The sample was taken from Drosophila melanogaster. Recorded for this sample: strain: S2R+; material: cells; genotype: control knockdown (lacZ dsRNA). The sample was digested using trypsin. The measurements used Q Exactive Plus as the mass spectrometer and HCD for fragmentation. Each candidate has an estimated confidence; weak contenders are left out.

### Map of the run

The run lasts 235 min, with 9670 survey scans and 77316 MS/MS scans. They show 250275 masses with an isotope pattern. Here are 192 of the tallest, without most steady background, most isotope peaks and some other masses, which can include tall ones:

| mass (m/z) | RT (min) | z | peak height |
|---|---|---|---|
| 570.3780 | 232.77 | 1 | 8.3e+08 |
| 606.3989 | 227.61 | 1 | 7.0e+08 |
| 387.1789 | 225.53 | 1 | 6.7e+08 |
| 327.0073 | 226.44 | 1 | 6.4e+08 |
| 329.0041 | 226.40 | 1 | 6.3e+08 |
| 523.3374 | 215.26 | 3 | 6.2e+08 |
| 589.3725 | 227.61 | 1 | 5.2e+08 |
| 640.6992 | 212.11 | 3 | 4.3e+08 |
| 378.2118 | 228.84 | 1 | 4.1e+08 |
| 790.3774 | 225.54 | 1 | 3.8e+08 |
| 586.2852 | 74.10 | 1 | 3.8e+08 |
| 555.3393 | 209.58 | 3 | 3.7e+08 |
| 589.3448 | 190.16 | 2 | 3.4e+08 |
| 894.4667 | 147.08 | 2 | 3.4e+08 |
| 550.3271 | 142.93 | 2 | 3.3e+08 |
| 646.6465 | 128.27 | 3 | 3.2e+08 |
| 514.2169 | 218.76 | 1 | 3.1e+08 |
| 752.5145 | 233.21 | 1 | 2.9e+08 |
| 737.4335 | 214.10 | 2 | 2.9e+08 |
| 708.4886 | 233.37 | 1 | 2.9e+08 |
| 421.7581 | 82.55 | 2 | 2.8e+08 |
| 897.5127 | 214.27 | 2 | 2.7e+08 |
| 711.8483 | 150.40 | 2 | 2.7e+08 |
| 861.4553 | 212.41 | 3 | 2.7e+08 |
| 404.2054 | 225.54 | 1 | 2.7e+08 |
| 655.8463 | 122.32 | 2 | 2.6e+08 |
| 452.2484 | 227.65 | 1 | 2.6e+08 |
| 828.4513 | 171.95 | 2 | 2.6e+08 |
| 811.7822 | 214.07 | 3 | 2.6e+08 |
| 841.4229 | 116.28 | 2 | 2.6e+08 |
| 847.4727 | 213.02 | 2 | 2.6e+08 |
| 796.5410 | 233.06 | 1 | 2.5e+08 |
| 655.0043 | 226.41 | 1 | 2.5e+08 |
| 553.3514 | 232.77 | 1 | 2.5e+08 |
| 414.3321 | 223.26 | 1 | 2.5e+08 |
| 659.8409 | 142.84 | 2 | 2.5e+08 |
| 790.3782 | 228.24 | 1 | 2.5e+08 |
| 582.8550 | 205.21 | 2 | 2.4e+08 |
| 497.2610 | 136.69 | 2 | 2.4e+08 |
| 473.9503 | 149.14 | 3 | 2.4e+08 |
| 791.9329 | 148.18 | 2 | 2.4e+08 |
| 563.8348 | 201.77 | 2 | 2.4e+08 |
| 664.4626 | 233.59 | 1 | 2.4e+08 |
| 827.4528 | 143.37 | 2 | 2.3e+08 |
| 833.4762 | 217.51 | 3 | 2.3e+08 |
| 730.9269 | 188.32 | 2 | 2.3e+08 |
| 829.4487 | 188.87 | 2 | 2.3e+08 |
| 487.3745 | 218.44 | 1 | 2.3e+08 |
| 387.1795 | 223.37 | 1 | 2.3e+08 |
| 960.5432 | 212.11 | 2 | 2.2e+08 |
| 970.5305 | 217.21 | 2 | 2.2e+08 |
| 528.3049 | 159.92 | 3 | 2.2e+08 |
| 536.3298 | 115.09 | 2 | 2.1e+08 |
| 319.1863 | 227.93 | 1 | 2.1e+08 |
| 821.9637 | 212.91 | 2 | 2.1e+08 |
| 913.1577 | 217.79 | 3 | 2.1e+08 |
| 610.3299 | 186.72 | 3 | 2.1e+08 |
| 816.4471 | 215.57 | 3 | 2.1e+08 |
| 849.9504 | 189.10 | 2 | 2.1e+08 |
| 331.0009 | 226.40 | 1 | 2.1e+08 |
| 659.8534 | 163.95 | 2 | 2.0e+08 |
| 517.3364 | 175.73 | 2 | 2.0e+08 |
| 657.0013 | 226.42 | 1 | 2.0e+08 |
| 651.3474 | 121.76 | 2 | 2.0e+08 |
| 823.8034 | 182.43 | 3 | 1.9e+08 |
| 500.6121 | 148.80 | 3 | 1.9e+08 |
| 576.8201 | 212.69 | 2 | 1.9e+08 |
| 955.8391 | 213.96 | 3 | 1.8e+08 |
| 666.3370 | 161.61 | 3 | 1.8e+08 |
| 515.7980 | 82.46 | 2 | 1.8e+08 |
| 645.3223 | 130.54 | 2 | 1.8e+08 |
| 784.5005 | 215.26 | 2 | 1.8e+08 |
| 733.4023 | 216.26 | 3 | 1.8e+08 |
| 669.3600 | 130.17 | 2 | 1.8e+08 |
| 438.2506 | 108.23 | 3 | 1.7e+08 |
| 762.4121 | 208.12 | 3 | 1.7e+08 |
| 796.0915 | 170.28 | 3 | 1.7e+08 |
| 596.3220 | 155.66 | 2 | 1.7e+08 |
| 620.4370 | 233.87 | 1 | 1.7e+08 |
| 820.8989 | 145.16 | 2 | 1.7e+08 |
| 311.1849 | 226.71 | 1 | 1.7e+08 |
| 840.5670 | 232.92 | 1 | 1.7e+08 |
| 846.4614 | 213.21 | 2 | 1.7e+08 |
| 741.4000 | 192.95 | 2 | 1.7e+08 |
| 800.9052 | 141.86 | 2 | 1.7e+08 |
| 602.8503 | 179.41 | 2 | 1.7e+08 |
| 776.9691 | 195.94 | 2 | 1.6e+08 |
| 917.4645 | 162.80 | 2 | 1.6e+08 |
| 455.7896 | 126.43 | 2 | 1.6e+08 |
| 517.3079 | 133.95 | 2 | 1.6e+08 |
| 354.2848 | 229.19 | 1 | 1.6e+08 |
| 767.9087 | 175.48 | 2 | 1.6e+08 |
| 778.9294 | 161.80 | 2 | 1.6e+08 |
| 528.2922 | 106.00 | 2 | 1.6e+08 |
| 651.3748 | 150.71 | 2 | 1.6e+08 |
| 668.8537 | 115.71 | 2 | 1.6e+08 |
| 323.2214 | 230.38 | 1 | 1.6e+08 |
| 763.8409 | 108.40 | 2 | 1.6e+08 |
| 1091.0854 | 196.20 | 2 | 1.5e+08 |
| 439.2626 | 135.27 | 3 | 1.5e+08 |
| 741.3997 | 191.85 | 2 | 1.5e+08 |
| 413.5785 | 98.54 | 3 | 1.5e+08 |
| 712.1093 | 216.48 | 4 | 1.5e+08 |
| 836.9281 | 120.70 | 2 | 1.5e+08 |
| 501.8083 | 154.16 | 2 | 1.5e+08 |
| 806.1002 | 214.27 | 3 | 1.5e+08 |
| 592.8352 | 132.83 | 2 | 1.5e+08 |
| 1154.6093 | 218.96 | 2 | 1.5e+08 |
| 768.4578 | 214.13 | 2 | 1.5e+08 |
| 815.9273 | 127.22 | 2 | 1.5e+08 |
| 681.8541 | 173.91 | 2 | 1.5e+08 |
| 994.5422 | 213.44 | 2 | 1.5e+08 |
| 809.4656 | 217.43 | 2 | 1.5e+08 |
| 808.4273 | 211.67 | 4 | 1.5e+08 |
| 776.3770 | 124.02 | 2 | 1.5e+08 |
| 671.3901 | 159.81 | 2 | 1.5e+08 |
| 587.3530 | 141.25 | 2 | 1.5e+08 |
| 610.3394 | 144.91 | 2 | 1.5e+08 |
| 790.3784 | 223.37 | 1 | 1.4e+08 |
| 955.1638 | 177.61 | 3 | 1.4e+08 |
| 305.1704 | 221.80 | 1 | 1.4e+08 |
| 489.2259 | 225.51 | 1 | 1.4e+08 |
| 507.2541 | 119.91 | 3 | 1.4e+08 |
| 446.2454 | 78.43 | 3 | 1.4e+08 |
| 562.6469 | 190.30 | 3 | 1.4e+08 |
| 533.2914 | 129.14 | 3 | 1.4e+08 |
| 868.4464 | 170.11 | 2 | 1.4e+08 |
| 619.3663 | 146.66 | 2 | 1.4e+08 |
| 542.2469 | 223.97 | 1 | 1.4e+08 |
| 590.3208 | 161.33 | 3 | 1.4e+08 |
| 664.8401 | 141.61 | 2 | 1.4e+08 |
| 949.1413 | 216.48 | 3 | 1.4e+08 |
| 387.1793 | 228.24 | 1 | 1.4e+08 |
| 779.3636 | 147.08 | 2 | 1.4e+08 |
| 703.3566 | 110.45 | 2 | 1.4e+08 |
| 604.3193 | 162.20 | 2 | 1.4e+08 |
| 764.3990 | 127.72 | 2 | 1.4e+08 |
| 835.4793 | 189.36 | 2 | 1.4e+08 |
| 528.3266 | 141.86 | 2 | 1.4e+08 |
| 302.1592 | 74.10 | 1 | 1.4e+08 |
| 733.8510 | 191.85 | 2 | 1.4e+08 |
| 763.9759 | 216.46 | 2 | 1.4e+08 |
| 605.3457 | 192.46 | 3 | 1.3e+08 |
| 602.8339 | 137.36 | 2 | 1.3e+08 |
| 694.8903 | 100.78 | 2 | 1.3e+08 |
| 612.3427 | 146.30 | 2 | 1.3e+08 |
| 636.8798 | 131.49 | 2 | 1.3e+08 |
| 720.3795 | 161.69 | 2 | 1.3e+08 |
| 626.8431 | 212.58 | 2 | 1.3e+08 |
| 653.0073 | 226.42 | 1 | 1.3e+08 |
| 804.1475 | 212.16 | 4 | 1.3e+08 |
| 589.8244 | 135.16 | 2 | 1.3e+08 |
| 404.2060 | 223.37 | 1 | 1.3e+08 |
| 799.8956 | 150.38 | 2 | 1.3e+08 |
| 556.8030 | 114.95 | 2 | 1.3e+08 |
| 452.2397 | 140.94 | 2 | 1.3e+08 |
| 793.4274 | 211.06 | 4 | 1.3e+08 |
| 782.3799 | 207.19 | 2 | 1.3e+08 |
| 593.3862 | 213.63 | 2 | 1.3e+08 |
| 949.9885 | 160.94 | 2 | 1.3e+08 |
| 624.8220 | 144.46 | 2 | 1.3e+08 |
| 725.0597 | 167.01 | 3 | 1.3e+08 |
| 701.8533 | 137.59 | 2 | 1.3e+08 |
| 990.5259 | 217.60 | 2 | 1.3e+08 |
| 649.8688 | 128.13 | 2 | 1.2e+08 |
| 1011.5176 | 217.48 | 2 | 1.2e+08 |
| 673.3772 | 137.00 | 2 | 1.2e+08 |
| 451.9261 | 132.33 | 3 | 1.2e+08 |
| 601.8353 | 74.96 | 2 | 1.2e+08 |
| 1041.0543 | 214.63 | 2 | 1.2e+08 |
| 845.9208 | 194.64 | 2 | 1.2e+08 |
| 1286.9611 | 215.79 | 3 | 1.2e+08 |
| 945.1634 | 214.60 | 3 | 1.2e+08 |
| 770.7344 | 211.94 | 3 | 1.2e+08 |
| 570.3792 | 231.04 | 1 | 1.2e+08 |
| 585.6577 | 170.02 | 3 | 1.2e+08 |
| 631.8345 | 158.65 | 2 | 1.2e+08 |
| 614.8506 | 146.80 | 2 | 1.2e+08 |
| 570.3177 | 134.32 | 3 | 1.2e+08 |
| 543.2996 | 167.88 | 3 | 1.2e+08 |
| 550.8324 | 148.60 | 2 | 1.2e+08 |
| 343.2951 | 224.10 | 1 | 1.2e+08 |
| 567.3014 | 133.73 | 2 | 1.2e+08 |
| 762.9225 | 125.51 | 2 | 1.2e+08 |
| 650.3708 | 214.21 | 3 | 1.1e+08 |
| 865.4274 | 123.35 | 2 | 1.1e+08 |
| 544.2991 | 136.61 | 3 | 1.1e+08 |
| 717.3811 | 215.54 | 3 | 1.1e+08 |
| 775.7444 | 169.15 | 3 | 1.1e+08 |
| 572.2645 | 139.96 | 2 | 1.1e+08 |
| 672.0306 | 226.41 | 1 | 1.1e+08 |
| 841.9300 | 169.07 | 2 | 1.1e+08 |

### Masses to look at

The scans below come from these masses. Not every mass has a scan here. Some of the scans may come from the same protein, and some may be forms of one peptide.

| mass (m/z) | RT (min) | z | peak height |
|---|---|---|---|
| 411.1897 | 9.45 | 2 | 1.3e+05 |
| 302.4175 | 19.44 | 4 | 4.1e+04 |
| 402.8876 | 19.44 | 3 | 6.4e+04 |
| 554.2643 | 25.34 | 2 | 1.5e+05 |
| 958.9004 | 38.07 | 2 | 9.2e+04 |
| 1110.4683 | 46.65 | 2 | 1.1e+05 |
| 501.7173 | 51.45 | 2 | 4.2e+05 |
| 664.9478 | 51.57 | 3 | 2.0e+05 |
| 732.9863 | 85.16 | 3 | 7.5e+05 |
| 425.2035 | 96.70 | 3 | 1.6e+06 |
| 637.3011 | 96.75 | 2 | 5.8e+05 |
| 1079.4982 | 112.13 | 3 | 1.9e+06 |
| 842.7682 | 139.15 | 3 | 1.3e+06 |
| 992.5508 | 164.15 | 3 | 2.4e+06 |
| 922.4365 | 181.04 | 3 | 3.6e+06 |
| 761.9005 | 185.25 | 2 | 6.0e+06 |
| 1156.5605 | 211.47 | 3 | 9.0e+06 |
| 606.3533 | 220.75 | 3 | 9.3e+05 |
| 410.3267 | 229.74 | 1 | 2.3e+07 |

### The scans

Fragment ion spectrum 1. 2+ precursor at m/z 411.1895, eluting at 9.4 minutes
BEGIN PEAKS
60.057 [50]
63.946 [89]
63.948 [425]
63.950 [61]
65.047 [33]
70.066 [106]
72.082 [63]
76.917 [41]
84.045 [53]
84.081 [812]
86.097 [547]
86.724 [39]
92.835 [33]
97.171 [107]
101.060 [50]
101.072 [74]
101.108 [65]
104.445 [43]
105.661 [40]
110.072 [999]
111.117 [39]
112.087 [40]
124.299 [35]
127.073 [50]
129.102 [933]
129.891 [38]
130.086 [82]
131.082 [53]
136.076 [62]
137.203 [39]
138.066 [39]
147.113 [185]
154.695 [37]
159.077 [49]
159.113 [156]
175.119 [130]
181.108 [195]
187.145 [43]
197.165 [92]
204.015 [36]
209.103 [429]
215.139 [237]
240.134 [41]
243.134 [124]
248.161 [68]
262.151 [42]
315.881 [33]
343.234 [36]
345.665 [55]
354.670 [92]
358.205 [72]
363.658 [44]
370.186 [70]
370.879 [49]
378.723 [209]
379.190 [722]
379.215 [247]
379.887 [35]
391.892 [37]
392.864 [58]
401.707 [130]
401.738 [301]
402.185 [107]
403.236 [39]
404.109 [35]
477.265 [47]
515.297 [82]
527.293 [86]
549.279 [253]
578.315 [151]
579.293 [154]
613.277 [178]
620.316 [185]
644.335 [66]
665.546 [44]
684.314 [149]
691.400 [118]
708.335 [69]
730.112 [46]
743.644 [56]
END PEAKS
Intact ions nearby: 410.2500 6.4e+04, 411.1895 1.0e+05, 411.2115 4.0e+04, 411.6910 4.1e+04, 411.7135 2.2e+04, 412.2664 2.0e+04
Explained peaks:
110.072,H immonium
112.087,R-NH3 immonium
136.076,Y immonium
175.119,y1
181.108,a2
209.103,b2
262.151,y2
402.185,prec-H2O^2
613.277,y5
684.314,y6
Putative peptide: HAMGYSR
How sure: highly likely
Competing matches: -
From: Zinc finger CCHC domain-containing protein 8 homolog (CG4622, Q2PE14)

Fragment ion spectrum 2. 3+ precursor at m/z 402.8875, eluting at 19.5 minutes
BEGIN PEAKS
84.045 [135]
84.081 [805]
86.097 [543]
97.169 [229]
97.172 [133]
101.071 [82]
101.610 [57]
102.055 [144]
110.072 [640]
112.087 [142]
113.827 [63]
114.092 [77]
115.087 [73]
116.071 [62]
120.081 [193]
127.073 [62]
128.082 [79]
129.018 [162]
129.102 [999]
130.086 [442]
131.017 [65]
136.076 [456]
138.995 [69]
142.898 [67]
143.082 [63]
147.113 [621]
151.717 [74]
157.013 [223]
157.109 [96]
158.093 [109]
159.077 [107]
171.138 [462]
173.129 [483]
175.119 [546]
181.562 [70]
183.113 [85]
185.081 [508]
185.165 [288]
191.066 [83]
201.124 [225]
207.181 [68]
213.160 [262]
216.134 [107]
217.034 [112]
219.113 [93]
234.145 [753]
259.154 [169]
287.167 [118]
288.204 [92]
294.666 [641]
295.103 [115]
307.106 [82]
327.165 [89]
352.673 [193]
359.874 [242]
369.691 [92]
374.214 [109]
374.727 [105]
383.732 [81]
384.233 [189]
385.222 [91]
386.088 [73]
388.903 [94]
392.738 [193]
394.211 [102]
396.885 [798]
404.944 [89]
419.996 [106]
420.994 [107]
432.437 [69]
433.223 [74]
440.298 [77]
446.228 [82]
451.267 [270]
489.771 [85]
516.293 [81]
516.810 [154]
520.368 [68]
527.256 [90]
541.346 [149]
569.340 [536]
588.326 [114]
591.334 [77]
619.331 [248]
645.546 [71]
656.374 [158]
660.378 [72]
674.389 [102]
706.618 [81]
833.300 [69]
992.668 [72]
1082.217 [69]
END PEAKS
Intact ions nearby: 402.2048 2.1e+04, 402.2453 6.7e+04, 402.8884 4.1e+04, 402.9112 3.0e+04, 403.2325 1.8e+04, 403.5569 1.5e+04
Explained peaks:
84.045,E-H2O immonium
86.097,L/I immonium
102.055,a1
110.072,H immonium
112.087,R-NH3 immonium
136.076,Y immonium
157.109,y1-H2O
158.093,y1-NH3
175.119,y1
201.124,a2
288.204,y2
294.666,y4^2
359.874,y8^3
369.691,b6-H2O^2
385.222,b3
396.885,prec-H2O^3
451.267,y3
489.771,y7^2
588.326,y4
591.334,a5
619.331,b5
Putative peptide: EVRPHHYIR
How sure: highly likely
Competing matches: -
From: Patj homolog (Patj, Q9NB04)

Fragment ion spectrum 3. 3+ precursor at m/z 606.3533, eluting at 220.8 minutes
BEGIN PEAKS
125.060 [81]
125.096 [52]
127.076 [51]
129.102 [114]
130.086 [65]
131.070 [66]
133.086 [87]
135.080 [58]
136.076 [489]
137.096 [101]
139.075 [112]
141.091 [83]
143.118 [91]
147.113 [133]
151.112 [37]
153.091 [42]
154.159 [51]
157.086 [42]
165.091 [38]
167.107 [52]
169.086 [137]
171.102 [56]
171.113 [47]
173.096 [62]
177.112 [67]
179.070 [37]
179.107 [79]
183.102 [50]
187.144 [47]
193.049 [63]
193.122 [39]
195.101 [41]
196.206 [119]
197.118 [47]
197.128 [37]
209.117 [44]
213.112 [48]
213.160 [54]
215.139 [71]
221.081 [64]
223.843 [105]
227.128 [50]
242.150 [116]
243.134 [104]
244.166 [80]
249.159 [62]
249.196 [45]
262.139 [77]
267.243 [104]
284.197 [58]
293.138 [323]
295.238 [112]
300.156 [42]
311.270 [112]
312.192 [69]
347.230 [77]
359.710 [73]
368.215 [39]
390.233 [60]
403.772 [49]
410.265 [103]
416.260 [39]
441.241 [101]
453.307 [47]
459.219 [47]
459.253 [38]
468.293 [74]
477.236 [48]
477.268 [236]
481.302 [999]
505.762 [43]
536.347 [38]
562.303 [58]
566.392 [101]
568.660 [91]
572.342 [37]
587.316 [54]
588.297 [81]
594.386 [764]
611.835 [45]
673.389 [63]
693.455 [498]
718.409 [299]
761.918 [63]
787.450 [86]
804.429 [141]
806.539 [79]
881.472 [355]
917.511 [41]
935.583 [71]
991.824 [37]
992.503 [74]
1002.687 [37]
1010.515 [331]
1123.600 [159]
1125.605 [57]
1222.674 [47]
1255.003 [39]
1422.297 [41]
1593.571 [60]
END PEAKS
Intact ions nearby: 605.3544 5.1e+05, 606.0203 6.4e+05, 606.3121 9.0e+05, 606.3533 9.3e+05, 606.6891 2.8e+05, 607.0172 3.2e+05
Explained peaks: -
Putative peptide: no peptide assigned

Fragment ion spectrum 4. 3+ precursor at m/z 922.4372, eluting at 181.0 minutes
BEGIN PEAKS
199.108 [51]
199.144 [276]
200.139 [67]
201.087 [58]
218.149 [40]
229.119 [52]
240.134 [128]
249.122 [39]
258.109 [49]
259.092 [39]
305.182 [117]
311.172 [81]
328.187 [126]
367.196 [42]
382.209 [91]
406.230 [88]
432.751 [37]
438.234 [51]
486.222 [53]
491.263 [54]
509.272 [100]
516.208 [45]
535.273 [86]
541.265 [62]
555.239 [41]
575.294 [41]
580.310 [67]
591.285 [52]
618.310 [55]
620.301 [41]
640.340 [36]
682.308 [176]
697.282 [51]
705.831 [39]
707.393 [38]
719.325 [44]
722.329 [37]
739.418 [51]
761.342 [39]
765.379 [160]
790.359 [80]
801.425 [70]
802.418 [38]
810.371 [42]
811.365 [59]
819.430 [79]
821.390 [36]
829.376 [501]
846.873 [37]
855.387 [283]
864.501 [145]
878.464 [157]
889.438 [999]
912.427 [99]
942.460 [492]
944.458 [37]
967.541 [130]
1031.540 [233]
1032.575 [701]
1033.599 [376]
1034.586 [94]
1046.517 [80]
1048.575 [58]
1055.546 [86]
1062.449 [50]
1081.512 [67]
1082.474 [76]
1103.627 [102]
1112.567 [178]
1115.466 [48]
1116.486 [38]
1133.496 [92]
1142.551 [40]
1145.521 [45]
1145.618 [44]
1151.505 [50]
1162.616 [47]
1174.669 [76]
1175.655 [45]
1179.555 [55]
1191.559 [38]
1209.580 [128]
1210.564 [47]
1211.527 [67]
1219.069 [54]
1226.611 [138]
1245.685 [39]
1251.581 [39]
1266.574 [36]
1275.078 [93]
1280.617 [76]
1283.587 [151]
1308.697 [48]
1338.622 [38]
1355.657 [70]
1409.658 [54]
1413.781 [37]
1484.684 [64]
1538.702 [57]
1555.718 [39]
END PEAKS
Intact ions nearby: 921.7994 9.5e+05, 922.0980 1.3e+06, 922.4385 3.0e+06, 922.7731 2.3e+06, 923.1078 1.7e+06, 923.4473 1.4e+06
Explained peaks:
199.144,b2
200.139,y2-H2O
218.149,y2
305.182,y3
328.187,b3
406.230,y4
491.263,internal AKQY
535.273,y5
618.310,y6-CH4SO
682.308,y6
719.325,b6
761.342,b13-NH3^2
765.379,y7-CH4SO
790.359,b7
811.365,y7-H2O
829.376,y7
846.873,b15-NH3^2
855.387,b15^2
878.464,y8-CH4SO
942.460,y8
1046.517,b9
1048.575,y10-CH4SO
1055.546,y9
1112.567,y10
1162.616,y11-CH4SO
1191.559,b10-H2O
1209.580,b10
1219.069,y21^2
1226.611,y11
1251.581,y22-CH4SO^2
1275.078,y22-NH3^2
1280.617,b11
1283.587,y22^2
1338.622,y12-NH3
1355.657,y12
1409.658,b12
1484.684,y13
1538.702,b13
Putative peptide: VVEFDEAKQYAEENGLLFM[Oxidation]ETSAK as its M+1 isotope
How sure: almost certain
Competing matches: -
From: Ras-related protein Rab5 (Rab5, Q9V3I2)

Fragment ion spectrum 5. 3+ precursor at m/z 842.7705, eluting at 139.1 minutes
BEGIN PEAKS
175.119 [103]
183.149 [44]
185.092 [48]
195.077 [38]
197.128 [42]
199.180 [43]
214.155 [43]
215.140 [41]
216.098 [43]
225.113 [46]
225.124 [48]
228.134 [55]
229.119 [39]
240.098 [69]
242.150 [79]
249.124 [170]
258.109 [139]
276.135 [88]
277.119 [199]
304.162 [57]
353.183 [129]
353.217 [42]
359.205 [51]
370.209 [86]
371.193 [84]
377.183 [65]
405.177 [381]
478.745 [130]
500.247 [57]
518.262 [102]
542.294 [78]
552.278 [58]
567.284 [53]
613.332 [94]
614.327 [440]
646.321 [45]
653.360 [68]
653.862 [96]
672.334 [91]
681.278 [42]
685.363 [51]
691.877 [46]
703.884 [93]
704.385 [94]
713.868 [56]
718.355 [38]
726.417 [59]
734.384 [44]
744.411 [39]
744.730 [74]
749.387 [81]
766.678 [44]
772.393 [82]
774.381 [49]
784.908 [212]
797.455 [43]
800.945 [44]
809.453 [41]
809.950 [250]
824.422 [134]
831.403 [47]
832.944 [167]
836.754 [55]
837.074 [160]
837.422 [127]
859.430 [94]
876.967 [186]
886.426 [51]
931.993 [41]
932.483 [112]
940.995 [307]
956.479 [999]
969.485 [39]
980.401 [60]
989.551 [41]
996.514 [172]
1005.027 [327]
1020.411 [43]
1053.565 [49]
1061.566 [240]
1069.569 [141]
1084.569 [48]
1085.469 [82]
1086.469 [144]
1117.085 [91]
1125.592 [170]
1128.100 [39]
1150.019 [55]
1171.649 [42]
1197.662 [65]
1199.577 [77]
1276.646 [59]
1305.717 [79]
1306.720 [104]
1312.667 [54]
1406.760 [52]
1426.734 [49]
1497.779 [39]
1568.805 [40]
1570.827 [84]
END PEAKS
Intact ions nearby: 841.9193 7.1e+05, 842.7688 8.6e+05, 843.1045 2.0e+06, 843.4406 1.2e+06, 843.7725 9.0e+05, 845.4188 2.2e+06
Explained peaks:
175.119,y1
185.092,internal PS
214.155,internal QL-CO
240.098,internal EQ-H2O
242.150,internal QL
249.124,a2
258.109,internal EQ
277.119,b2
353.183,internal PGTP
359.205,y3
370.209,internal QLQ
371.193,internal EQL
377.183,a3
405.177,b3
478.745,y10^2
500.247,b4-H2O
518.262,b4
614.327,y6
646.321,b5
685.363,y7
713.868,y14^2
749.387,y15^2
772.393,y8
774.381,b6
784.908,y16^2
832.944,y17-NH3^2
859.430,y9
876.967,y18^2
931.993,y19-H2O^2
932.483,y19-NH3^2
940.995,y19^2
956.479,y10
996.514,b19-H2O^2
1005.027,y20^2
1061.566,y21^2
1069.569,y11
1117.085,y22-NH3^2
1125.592,y22^2
1197.662,y12
1426.734,y14
1497.779,y15
1568.805,y16
1570.827,b14
Putative peptide: FEQLQQAIAANDKLPSSAPGTPSR
How sure: almost certain
Competing matches: -
From: Patj homolog (Patj, Q9NB04)

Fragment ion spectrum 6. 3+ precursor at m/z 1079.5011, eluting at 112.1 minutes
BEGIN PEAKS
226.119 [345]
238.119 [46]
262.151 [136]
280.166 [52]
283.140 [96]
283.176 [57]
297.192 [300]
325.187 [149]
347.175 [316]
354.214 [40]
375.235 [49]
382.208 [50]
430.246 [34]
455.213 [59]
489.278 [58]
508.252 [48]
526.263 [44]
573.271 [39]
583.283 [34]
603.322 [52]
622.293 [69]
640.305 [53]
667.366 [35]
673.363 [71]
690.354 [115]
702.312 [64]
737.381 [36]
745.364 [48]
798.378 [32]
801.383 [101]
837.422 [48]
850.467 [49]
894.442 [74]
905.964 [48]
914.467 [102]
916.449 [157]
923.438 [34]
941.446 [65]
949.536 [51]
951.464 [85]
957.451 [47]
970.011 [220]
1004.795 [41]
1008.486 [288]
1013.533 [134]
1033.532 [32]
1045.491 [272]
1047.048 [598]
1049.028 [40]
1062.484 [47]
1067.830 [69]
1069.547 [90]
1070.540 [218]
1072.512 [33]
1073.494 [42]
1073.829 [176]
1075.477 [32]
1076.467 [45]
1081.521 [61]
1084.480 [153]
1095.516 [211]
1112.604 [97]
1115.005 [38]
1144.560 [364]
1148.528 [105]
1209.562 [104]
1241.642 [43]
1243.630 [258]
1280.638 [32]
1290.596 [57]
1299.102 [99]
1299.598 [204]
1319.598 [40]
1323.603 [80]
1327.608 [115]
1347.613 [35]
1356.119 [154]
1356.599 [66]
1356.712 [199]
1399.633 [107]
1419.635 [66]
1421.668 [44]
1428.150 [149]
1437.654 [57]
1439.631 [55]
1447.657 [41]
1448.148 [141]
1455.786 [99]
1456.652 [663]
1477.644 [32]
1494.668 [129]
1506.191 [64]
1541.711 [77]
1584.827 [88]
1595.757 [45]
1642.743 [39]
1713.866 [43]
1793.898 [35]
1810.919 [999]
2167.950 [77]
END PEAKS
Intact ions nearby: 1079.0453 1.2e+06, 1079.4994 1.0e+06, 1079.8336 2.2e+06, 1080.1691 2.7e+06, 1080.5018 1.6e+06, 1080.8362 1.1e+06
Explained peaks:
226.119,b3
262.151,y2
297.192,a4
325.187,b4
354.214,a5
375.235,y3
382.208,b5
430.246,internal PGFK
489.278,y4
508.252,b7-H2O
526.263,b7
583.283,b8
603.322,y5
622.293,b9-H2O
640.305,b9
690.354,y6
798.378,b19^2
837.422,y7
894.442,y8
923.438,b12-H2O
941.446,b12
951.464,y9
957.451,b22^2
1008.486,y10
1062.484,b24-H2O^2
1069.547,b13
1073.494,prec-H2O^3
1073.829,prec-NH3^3
1075.477,y22-H2O^2
1084.480,y22^2
1095.516,y11
1115.005,b25^2
1148.528,y23^2
1209.562,y12
1280.638,b15
1290.596,y26-NH3^2
1299.102,y26^2
1299.598,y26^2+i
1323.603,y13
1327.608,y27^2
1347.613,y28-NH3^2
1356.119,y28^2
1399.633,y29^2
1419.635,y14-H2O
1428.150,y30^2
1437.654,y14
1447.657,y31-H2O^2
1448.148,y31-NH3^2
1456.652,y31^2
1477.644,y15-NH3
1494.668,y15
1506.191,y32^2
1541.711,y33^2
1595.757,b19
2167.950,y22
Putative peptide: GPAVGGSGGPGFKPNSGGNFGNNNSGGGFSNNISR
How sure: almost certain
Competing matches: -
From: LD23647p (Dmel\CG5787, Q9VK59)
Probably mixed in: M[Oxidation]AKPEEVLVVENENGEVVR [z=2] - b3 347.175, b5 573.271, y6 673.363, b6 702.312, b7 801.383, b8 914.467, y8 916.449, b9 1013.533, y9 1045.491, b10 1112.604, y10 1144.560, b11 1241.642, y11 1243.630, y12 1356.712, y13 1455.786, y14 1584.827, y15 1713.866, y16 1810.919

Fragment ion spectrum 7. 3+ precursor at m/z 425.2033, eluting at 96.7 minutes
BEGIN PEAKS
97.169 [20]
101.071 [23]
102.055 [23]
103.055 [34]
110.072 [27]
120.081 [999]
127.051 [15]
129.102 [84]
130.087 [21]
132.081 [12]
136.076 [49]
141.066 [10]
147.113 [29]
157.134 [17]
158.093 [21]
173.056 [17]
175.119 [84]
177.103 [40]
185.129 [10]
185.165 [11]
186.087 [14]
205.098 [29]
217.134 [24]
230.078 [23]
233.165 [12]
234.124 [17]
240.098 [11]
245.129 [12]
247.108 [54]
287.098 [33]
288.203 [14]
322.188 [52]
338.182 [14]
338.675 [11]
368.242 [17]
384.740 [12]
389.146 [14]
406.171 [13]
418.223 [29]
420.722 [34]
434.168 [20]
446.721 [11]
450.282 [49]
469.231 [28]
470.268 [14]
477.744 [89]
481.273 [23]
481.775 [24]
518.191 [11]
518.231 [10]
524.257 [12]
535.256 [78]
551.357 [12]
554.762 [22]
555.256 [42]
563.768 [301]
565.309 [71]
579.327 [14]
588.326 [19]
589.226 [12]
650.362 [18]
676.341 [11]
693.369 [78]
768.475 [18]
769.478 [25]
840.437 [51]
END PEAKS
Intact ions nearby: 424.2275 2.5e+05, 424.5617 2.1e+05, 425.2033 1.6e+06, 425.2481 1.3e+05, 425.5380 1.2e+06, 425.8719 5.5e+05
Explained peaks:
101.071,Q immonium
120.081,F immonium
158.093,y1-NH3
173.056,internal GD
175.119,y1
177.103,a2
205.098,b2
217.134,y3-NH3^2
230.078,internal DN
287.098,internal GDN
322.188,y2
338.182,y5-H2O^2
338.675,y5-NH3^2
406.171,a4
420.722,y6^2
434.168,b4
450.282,y3
469.231,y7-NH3^2
477.744,y7^2
535.256,y8^2
554.762,y9-H2O^2
555.256,y9-NH3^2
563.768,y9^2
565.309,y4
676.341,y5-NH3
693.369,y5
840.437,y6
Putative peptide: FGDNFQDKFR
How sure: almost certain
Competing matches: -
From: LD23647p (Dmel\CG5787, Q9VK59)

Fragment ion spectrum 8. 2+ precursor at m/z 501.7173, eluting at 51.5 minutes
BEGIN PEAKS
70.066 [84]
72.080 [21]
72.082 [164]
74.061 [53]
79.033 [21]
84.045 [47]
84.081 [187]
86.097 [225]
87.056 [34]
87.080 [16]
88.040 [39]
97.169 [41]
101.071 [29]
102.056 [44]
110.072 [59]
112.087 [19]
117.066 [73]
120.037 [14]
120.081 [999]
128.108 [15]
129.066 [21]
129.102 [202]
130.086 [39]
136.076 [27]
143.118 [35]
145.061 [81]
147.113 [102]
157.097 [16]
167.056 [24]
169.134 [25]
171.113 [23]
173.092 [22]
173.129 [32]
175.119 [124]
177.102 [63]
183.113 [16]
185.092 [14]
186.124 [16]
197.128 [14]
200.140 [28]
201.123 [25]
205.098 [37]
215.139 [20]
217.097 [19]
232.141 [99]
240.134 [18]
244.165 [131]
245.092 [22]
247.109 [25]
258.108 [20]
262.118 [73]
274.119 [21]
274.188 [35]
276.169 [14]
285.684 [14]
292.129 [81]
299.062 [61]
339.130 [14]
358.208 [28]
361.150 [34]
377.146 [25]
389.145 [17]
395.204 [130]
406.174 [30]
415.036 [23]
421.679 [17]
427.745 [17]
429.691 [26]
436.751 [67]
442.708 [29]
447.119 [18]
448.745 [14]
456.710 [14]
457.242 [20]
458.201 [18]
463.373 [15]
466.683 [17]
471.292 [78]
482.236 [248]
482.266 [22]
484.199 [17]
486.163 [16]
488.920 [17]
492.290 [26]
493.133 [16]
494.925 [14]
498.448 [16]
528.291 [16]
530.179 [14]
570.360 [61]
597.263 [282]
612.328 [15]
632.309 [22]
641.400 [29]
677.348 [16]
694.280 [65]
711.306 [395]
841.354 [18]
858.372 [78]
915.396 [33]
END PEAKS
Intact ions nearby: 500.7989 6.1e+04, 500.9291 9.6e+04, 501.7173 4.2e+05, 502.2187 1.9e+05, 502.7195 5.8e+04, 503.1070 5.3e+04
Explained peaks:
87.056,N immonium
88.040,D immonium
112.087,R-NH3 immonium
117.066,a2
120.081,F immonium
136.076,Y immonium
145.061,b2
175.119,y1
177.102,internal GF-CO
205.098,internal GF
232.141,y2
262.118,internal FN
274.119,b3-H2O
292.129,b3
377.146,internal FND
389.145,b4-NH3
395.204,y3
406.174,b4
429.691,y7^2
458.201,y8^2
482.236,y4
597.263,y5
694.280,y6-NH3
711.306,y6
841.354,y7-NH3
858.372,y7
915.396,y8
Putative peptide: SGFNDSYGR
How sure: almost certain
Competing matches: -
From: LD23647p (Dmel\CG5787, Q9VK59)

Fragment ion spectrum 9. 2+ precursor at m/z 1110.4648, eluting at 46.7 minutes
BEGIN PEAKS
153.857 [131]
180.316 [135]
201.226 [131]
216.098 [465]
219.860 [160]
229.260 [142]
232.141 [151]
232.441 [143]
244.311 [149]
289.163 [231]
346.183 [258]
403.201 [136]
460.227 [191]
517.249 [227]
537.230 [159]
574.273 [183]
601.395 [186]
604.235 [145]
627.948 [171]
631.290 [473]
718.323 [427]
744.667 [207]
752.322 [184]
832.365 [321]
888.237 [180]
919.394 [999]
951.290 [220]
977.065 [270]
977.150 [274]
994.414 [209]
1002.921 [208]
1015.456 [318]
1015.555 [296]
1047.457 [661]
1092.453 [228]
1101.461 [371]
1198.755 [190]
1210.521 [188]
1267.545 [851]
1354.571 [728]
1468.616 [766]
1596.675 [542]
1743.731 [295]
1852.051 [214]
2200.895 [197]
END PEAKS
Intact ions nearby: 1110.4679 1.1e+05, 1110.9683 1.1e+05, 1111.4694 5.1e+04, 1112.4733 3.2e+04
Explained peaks:
216.098,b2
232.141,y2
289.163,y3
346.183,y4
403.201,y5
460.227,y6
517.249,y7
574.273,y8
631.290,y9
718.323,y10
752.322,b7
832.365,y11
919.394,y12
994.414,y22-NH3^2
1002.921,y22^2
1047.457,y13
1101.461,prec-H2O^2
1210.521,y14
1267.545,y15
1354.571,y16
1468.616,y17
1596.675,y18
1743.731,y19
Putative peptide: SQSSSFQNSGYQSNSGGGGGGGGR
How sure: almost certain
Competing matches: -
From: LD23647p (Dmel\CG5787, Q9VK59)

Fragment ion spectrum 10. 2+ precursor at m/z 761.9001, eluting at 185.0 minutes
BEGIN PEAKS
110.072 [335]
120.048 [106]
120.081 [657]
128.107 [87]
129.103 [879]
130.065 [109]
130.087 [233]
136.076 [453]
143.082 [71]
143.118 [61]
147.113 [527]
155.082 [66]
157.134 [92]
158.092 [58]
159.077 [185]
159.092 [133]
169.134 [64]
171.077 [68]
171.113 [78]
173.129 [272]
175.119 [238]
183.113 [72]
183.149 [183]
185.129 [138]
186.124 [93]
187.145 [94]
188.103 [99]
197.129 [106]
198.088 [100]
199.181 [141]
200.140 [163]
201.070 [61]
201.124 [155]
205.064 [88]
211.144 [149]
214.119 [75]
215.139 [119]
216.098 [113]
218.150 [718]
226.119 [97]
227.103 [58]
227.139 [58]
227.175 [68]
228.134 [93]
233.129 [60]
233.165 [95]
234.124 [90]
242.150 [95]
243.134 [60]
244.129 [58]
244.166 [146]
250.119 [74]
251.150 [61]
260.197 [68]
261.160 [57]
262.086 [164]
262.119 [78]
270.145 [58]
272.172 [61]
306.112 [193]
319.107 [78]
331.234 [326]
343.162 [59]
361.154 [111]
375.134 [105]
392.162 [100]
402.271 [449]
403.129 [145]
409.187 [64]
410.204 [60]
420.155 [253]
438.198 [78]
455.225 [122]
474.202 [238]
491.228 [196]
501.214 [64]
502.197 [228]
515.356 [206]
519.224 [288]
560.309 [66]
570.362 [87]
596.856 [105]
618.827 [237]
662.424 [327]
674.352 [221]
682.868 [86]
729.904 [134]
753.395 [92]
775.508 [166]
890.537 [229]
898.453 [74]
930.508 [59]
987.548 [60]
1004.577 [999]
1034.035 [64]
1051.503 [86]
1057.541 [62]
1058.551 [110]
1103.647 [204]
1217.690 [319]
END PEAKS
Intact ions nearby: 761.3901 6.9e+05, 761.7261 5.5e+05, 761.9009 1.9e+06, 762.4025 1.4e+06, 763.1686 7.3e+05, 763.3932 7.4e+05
Explained peaks:
120.081,F immonium
129.103,y1-H2O
130.087,y1-NH3
147.113,y1
157.134,internal LA-CO
159.077,b2
185.129,internal LA
186.124,internal NV-CO
200.140,y2-H2O
201.124,y2-NH3
205.064,internal GM[Oxidation]
214.119,internal NV
218.150,y2
233.165,internal IF-CO
261.160,internal IF
262.086,internal M[Oxidation]N
306.112,b3
319.107,internal GM[Oxidation]N
331.234,y3
343.162,internal NDI
361.154,internal M[Oxidation]NV
392.162,a4
402.271,y4
403.129,b4-NH3
420.155,b4
455.225,b5-CH4SO
491.228,a5
501.214,b5-H2O
502.197,b5-NH3
515.356,y5
519.224,b5
662.424,y6
674.352,y12-NH3^2
682.868,y12^2
729.904,prec-CH4SO^2
753.395,prec-NH3^2
775.508,y7
890.537,y8
987.548,y9-NH3
1004.577,y9
1103.647,y10
1217.690,y11
Putative peptide: TGM[Oxidation]NVNDIFLAIAK
How sure: almost certain
Competing matches: -
From: Ras-related protein Rab5 (Rab5, Q9V3I2)

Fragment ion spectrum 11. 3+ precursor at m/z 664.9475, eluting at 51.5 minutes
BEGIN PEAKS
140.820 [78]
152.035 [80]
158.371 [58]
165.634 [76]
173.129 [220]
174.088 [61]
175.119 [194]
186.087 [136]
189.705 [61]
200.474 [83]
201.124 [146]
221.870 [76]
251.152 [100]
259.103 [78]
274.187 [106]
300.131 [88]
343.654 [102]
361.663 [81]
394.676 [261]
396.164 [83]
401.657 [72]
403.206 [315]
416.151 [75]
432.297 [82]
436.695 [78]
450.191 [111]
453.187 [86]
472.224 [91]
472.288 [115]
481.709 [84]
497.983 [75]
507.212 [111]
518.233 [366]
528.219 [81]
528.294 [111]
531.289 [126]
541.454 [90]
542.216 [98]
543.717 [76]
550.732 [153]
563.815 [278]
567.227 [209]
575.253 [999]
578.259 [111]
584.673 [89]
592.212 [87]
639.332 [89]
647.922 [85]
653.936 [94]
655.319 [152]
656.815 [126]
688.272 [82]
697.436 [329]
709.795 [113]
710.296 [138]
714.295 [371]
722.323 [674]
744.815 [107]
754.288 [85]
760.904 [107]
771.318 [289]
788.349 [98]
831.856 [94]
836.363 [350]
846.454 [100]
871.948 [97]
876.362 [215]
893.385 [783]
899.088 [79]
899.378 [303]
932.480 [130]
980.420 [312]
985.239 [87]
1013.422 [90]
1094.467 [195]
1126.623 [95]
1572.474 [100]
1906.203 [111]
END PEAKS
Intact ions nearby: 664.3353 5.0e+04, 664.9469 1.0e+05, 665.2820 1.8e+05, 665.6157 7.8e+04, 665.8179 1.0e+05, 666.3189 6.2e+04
Explained peaks:
175.119,y1
186.087,internal GQ
259.103,b3
300.131,internal GQN
361.663,y6^2
396.164,b4
403.206,y3
450.191,b9^2
453.187,b5
481.709,y9-H2O^2
507.212,b10^2
518.233,y4
542.216,b11-NH3^2
550.732,b11^2
567.227,b6
575.253,y5
709.795,b14^2
710.296,b14^2+i
714.295,b7
722.323,y6
754.288,b8-NH3
771.318,b8
836.363,y7
876.362,y8-NH3
893.385,y8
899.378,b9
980.420,y9
1013.422,b10
1094.467,y10
Putative peptide: SGNHGNFGQNSGNFGDNNR
How sure: almost certain
Competing matches: -
From: LD23647p (Dmel\CG5787, Q9VK59)

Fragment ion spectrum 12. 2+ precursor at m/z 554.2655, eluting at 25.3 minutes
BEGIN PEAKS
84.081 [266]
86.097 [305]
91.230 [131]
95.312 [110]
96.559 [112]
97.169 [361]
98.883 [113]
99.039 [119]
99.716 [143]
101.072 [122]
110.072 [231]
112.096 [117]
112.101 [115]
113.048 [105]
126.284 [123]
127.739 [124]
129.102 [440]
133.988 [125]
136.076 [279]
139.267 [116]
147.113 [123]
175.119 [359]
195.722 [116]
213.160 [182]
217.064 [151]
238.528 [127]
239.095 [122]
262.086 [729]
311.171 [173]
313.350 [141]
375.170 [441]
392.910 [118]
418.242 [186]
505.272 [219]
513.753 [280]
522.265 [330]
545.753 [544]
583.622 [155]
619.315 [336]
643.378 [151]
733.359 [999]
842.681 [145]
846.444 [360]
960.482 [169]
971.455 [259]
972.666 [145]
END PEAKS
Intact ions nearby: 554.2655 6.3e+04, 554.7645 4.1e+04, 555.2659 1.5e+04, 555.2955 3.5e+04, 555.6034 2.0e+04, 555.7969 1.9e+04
Explained peaks:
86.097,L/I immonium
175.119,y1
262.086,b2
311.171,b3-CH4SO
375.170,b3
418.242,y4
505.272,y5
522.265,prec-CH4SO^2
545.753,prec-NH3^2
619.315,y6
733.359,y7
846.444,y8
960.482,y9
Putative peptide: M[Oxidation]NLNNSGSVR
How sure: almost certain
Competing matches: -
From: LD23647p (Dmel\CG5787, Q9VK59)

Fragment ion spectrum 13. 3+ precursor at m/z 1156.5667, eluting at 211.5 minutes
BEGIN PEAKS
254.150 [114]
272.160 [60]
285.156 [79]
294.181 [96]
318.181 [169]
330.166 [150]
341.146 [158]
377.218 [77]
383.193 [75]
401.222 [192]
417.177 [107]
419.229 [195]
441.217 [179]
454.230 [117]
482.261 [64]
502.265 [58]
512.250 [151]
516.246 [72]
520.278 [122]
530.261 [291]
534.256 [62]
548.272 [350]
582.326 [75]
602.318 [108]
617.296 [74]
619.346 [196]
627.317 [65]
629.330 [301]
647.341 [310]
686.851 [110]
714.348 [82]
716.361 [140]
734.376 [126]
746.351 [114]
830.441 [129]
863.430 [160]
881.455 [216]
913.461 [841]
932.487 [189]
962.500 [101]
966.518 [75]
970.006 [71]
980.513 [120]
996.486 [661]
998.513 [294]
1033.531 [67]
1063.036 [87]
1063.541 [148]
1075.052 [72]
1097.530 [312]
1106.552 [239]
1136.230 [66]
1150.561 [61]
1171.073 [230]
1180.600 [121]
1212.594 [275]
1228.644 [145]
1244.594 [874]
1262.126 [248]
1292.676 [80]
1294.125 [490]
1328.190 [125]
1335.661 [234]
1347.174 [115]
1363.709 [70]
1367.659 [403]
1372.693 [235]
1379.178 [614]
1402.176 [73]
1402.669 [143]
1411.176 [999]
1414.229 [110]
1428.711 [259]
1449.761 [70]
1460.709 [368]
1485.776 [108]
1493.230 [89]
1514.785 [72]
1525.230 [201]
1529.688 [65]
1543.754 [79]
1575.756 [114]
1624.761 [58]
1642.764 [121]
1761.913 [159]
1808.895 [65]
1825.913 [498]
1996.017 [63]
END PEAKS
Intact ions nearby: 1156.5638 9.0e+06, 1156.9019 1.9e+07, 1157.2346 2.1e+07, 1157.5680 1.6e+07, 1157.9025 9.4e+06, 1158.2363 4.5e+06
Explained peaks: -
Putative peptide: no peptide assigned

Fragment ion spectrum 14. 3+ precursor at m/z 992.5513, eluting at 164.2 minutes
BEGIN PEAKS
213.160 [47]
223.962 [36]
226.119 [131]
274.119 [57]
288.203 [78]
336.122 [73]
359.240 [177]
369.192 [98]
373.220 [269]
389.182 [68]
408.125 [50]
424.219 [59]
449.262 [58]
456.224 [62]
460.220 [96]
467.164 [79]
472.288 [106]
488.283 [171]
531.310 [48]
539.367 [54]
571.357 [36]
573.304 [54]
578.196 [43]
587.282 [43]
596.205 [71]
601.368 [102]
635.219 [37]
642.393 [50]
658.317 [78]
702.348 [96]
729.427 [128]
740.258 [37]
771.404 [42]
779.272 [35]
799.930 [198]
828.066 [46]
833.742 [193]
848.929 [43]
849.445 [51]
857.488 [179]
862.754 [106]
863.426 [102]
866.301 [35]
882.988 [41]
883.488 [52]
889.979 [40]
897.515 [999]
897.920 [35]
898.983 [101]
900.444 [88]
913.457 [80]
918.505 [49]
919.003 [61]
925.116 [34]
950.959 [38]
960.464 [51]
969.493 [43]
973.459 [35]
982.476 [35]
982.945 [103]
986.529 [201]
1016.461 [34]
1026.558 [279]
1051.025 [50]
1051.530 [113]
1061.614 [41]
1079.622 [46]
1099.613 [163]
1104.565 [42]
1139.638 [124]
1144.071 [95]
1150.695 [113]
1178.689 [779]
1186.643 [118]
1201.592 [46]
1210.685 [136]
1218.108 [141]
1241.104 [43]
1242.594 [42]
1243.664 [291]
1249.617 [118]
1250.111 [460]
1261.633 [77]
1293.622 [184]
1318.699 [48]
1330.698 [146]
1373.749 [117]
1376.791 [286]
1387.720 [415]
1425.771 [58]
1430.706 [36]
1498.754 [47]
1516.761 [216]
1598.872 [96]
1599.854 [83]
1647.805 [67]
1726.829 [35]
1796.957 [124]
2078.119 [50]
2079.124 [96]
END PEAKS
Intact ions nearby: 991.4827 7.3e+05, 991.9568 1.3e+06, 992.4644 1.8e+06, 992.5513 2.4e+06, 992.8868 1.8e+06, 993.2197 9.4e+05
Explained peaks:
213.160,b2
226.119,internal PQ
359.240,b7-H2O^2
373.220,y3
389.182,internal PQY
424.219,internal PTPQ
449.262,y9^2
460.220,internal PQYA
472.288,y4
488.283,b9-NH3^2
531.310,b10-H2O^2
539.367,b5
571.357,y5
573.304,internal PQYAL
587.282,internal PTPQY
642.393,y6
658.317,internal PTPQYA
702.348,internal PQYALE
799.930,y15^2
882.988,b16^2
883.488,b16^2+i
889.979,y17-H2O^2
897.515,y9
898.983,y17^2
918.505,b17^2
919.003,b17^2+i
1026.558,y10
1061.614,b10-H2O
1079.622,b10
1139.638,y11
1150.695,a11
1178.689,b11
1210.685,y12
1243.664,b24-NH3^2
1373.749,y13
1376.791,b13
1796.957,y17
2078.119,b19
2079.124,b19+i
Putative peptide: LVVARPVEQSVPTPQYALEPGTAVVPTR as its M+1 isotope
How sure: almost certain
Competing matches: -
From: Patj homolog (Patj, Q9NB04)

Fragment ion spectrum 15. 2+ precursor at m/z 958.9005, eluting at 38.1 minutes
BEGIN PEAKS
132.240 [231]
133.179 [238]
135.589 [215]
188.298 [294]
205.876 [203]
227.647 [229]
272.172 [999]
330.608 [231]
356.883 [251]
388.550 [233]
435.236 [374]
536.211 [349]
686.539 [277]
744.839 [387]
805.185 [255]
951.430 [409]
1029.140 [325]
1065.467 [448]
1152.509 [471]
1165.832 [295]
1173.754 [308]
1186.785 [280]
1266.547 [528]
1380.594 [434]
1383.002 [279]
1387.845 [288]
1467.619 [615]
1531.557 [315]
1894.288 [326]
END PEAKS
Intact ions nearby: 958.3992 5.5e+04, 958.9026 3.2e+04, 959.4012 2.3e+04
Explained peaks:
272.172,y2
435.236,y3
536.211,b6
951.430,y9
1065.467,y10
1152.509,y11
1266.547,y12
1380.594,y13
1467.619,y14
Putative peptide: GGGNYSNNSNSGGNNSYPR as its M+1 isotope
How sure: highly likely
Competing matches: -
From: LD23647p (Dmel\CG5787, Q9VK59)

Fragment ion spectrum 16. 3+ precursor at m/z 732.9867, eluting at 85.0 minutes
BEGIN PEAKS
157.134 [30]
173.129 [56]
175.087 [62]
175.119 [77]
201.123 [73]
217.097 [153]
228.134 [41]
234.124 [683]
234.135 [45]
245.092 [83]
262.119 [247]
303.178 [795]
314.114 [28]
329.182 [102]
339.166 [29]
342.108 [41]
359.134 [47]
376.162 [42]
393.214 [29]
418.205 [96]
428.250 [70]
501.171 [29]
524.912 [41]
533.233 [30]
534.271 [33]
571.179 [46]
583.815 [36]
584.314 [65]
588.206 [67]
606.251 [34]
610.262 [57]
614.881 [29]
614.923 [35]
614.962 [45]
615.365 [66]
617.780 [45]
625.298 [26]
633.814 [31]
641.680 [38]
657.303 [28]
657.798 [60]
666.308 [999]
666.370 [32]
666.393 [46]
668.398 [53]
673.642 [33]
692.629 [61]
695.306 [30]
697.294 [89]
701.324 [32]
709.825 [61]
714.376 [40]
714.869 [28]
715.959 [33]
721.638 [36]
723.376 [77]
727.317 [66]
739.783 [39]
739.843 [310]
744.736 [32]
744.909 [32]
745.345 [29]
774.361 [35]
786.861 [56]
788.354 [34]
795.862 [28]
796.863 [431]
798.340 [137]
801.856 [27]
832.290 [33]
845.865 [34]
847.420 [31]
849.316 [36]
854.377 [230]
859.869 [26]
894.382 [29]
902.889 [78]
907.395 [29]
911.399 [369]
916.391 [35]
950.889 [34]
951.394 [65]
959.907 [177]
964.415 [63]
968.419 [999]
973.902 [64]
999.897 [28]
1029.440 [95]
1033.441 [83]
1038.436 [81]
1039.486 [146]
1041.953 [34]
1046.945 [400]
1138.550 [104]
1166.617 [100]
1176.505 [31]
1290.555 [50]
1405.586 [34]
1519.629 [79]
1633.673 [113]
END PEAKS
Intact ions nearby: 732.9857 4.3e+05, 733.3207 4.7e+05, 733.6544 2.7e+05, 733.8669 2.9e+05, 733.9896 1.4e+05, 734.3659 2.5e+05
Explained peaks:
175.119,y1
234.124,a2
245.092,b2-NH3
262.119,b2
303.178,y2
359.134,b3-NH3
376.162,b3
418.205,y3
533.233,y4
588.206,b5-NH3
617.780,y10^2
657.303,y11-H2O^2
657.798,y11-NH3^2
666.308,y11^2
727.317,prec-NH3^3
739.843,y12^2
788.354,y13-NH3^2
796.863,y13^2
845.865,y14-NH3^2
849.316,b7-NH3
854.377,y14^2
902.889,y15-NH3^2
907.395,y7
911.399,y15^2
959.907,y16-NH3^2
964.415,y8
968.419,y16^2
1033.441,y17-NH3^2
1041.953,y17^2
1290.555,b11
Putative peptide: NFNNDNFPNRGPNYDDQR
How sure: almost certain
Competing matches: -
From: LD23647p (Dmel\CG5787, Q9VK59)

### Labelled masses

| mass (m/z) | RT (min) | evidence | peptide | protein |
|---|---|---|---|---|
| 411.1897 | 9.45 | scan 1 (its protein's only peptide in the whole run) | HAMGYSR | CG4622 (rests on one peptide) |
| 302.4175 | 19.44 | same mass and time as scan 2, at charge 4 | EVRPHHYIR | Patj |
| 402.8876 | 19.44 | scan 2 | EVRPHHYIR | Patj |
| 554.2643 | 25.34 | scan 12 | M[Oxidation]NLNNSGSVR | LD23647p (Q9VK59) |
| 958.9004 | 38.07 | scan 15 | GGGNYSNNSNSGGNNSYPR as its M+1 isotope | LD23647p (Q9VK59) |
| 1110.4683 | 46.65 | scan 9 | SQSSSFQNSGYQSNSGGGGGGGGR | LD23647p (Q9VK59) |
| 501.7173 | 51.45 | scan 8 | SGFNDSYGR | LD23647p (Q9VK59) |
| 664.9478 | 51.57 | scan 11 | SGNHGNFGQNSGNFGDNNR | LD23647p (Q9VK59) |
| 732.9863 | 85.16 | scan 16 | NFNNDNFPNRGPNYDDQR | LD23647p (Q9VK59) |
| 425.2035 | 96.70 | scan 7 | FGDNFQDKFR | LD23647p (Q9VK59) |
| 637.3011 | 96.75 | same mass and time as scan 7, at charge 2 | FGDNFQDKFR | LD23647p (Q9VK59) |
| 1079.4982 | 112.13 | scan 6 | GPAVGGSGGPGFKPNSGGNFGNNNSGGGFSNNISR | LD23647p (Q9VK59) |
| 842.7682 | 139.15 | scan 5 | FEQLQQAIAANDKLPSSAPGTPSR | Patj |
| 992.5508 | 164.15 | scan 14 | LVVARPVEQSVPTPQYALEPGTAVVPTR as its M+1 isotope | Patj |
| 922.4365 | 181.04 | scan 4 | VVEFDEAKQYAEENGLLFM[Oxidation]ETSAK as its M+1 isotope | Rab5 |
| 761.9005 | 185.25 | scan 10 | TGM[Oxidation]NVNDIFLAIAK | Rab5 |
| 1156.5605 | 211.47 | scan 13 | unassigned | - |
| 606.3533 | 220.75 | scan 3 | unassigned | - |
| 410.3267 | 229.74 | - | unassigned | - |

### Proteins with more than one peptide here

- Scans 2, 5 and 14: 3 peptides of Patj homolog (Patj, Q9NB04). These scans cover residues 223-250, 408-431 and 585-593 of its 871 residues.
- Scans 4 and 10: 2 peptides of Ras-related protein Rab5 (Rab5, Q9V3I2). These scans cover residues 151-188 of its 219 residues.
- Scans 6, 7, 8, 9, 11, 12, 15 and 16: 8 peptides of LD23647p (Dmel\CG5787, Q9VK59). These scans cover residues 87-105, 122-131, 249-294, 356-390, 402-425 and 464-473 of its 950 residues.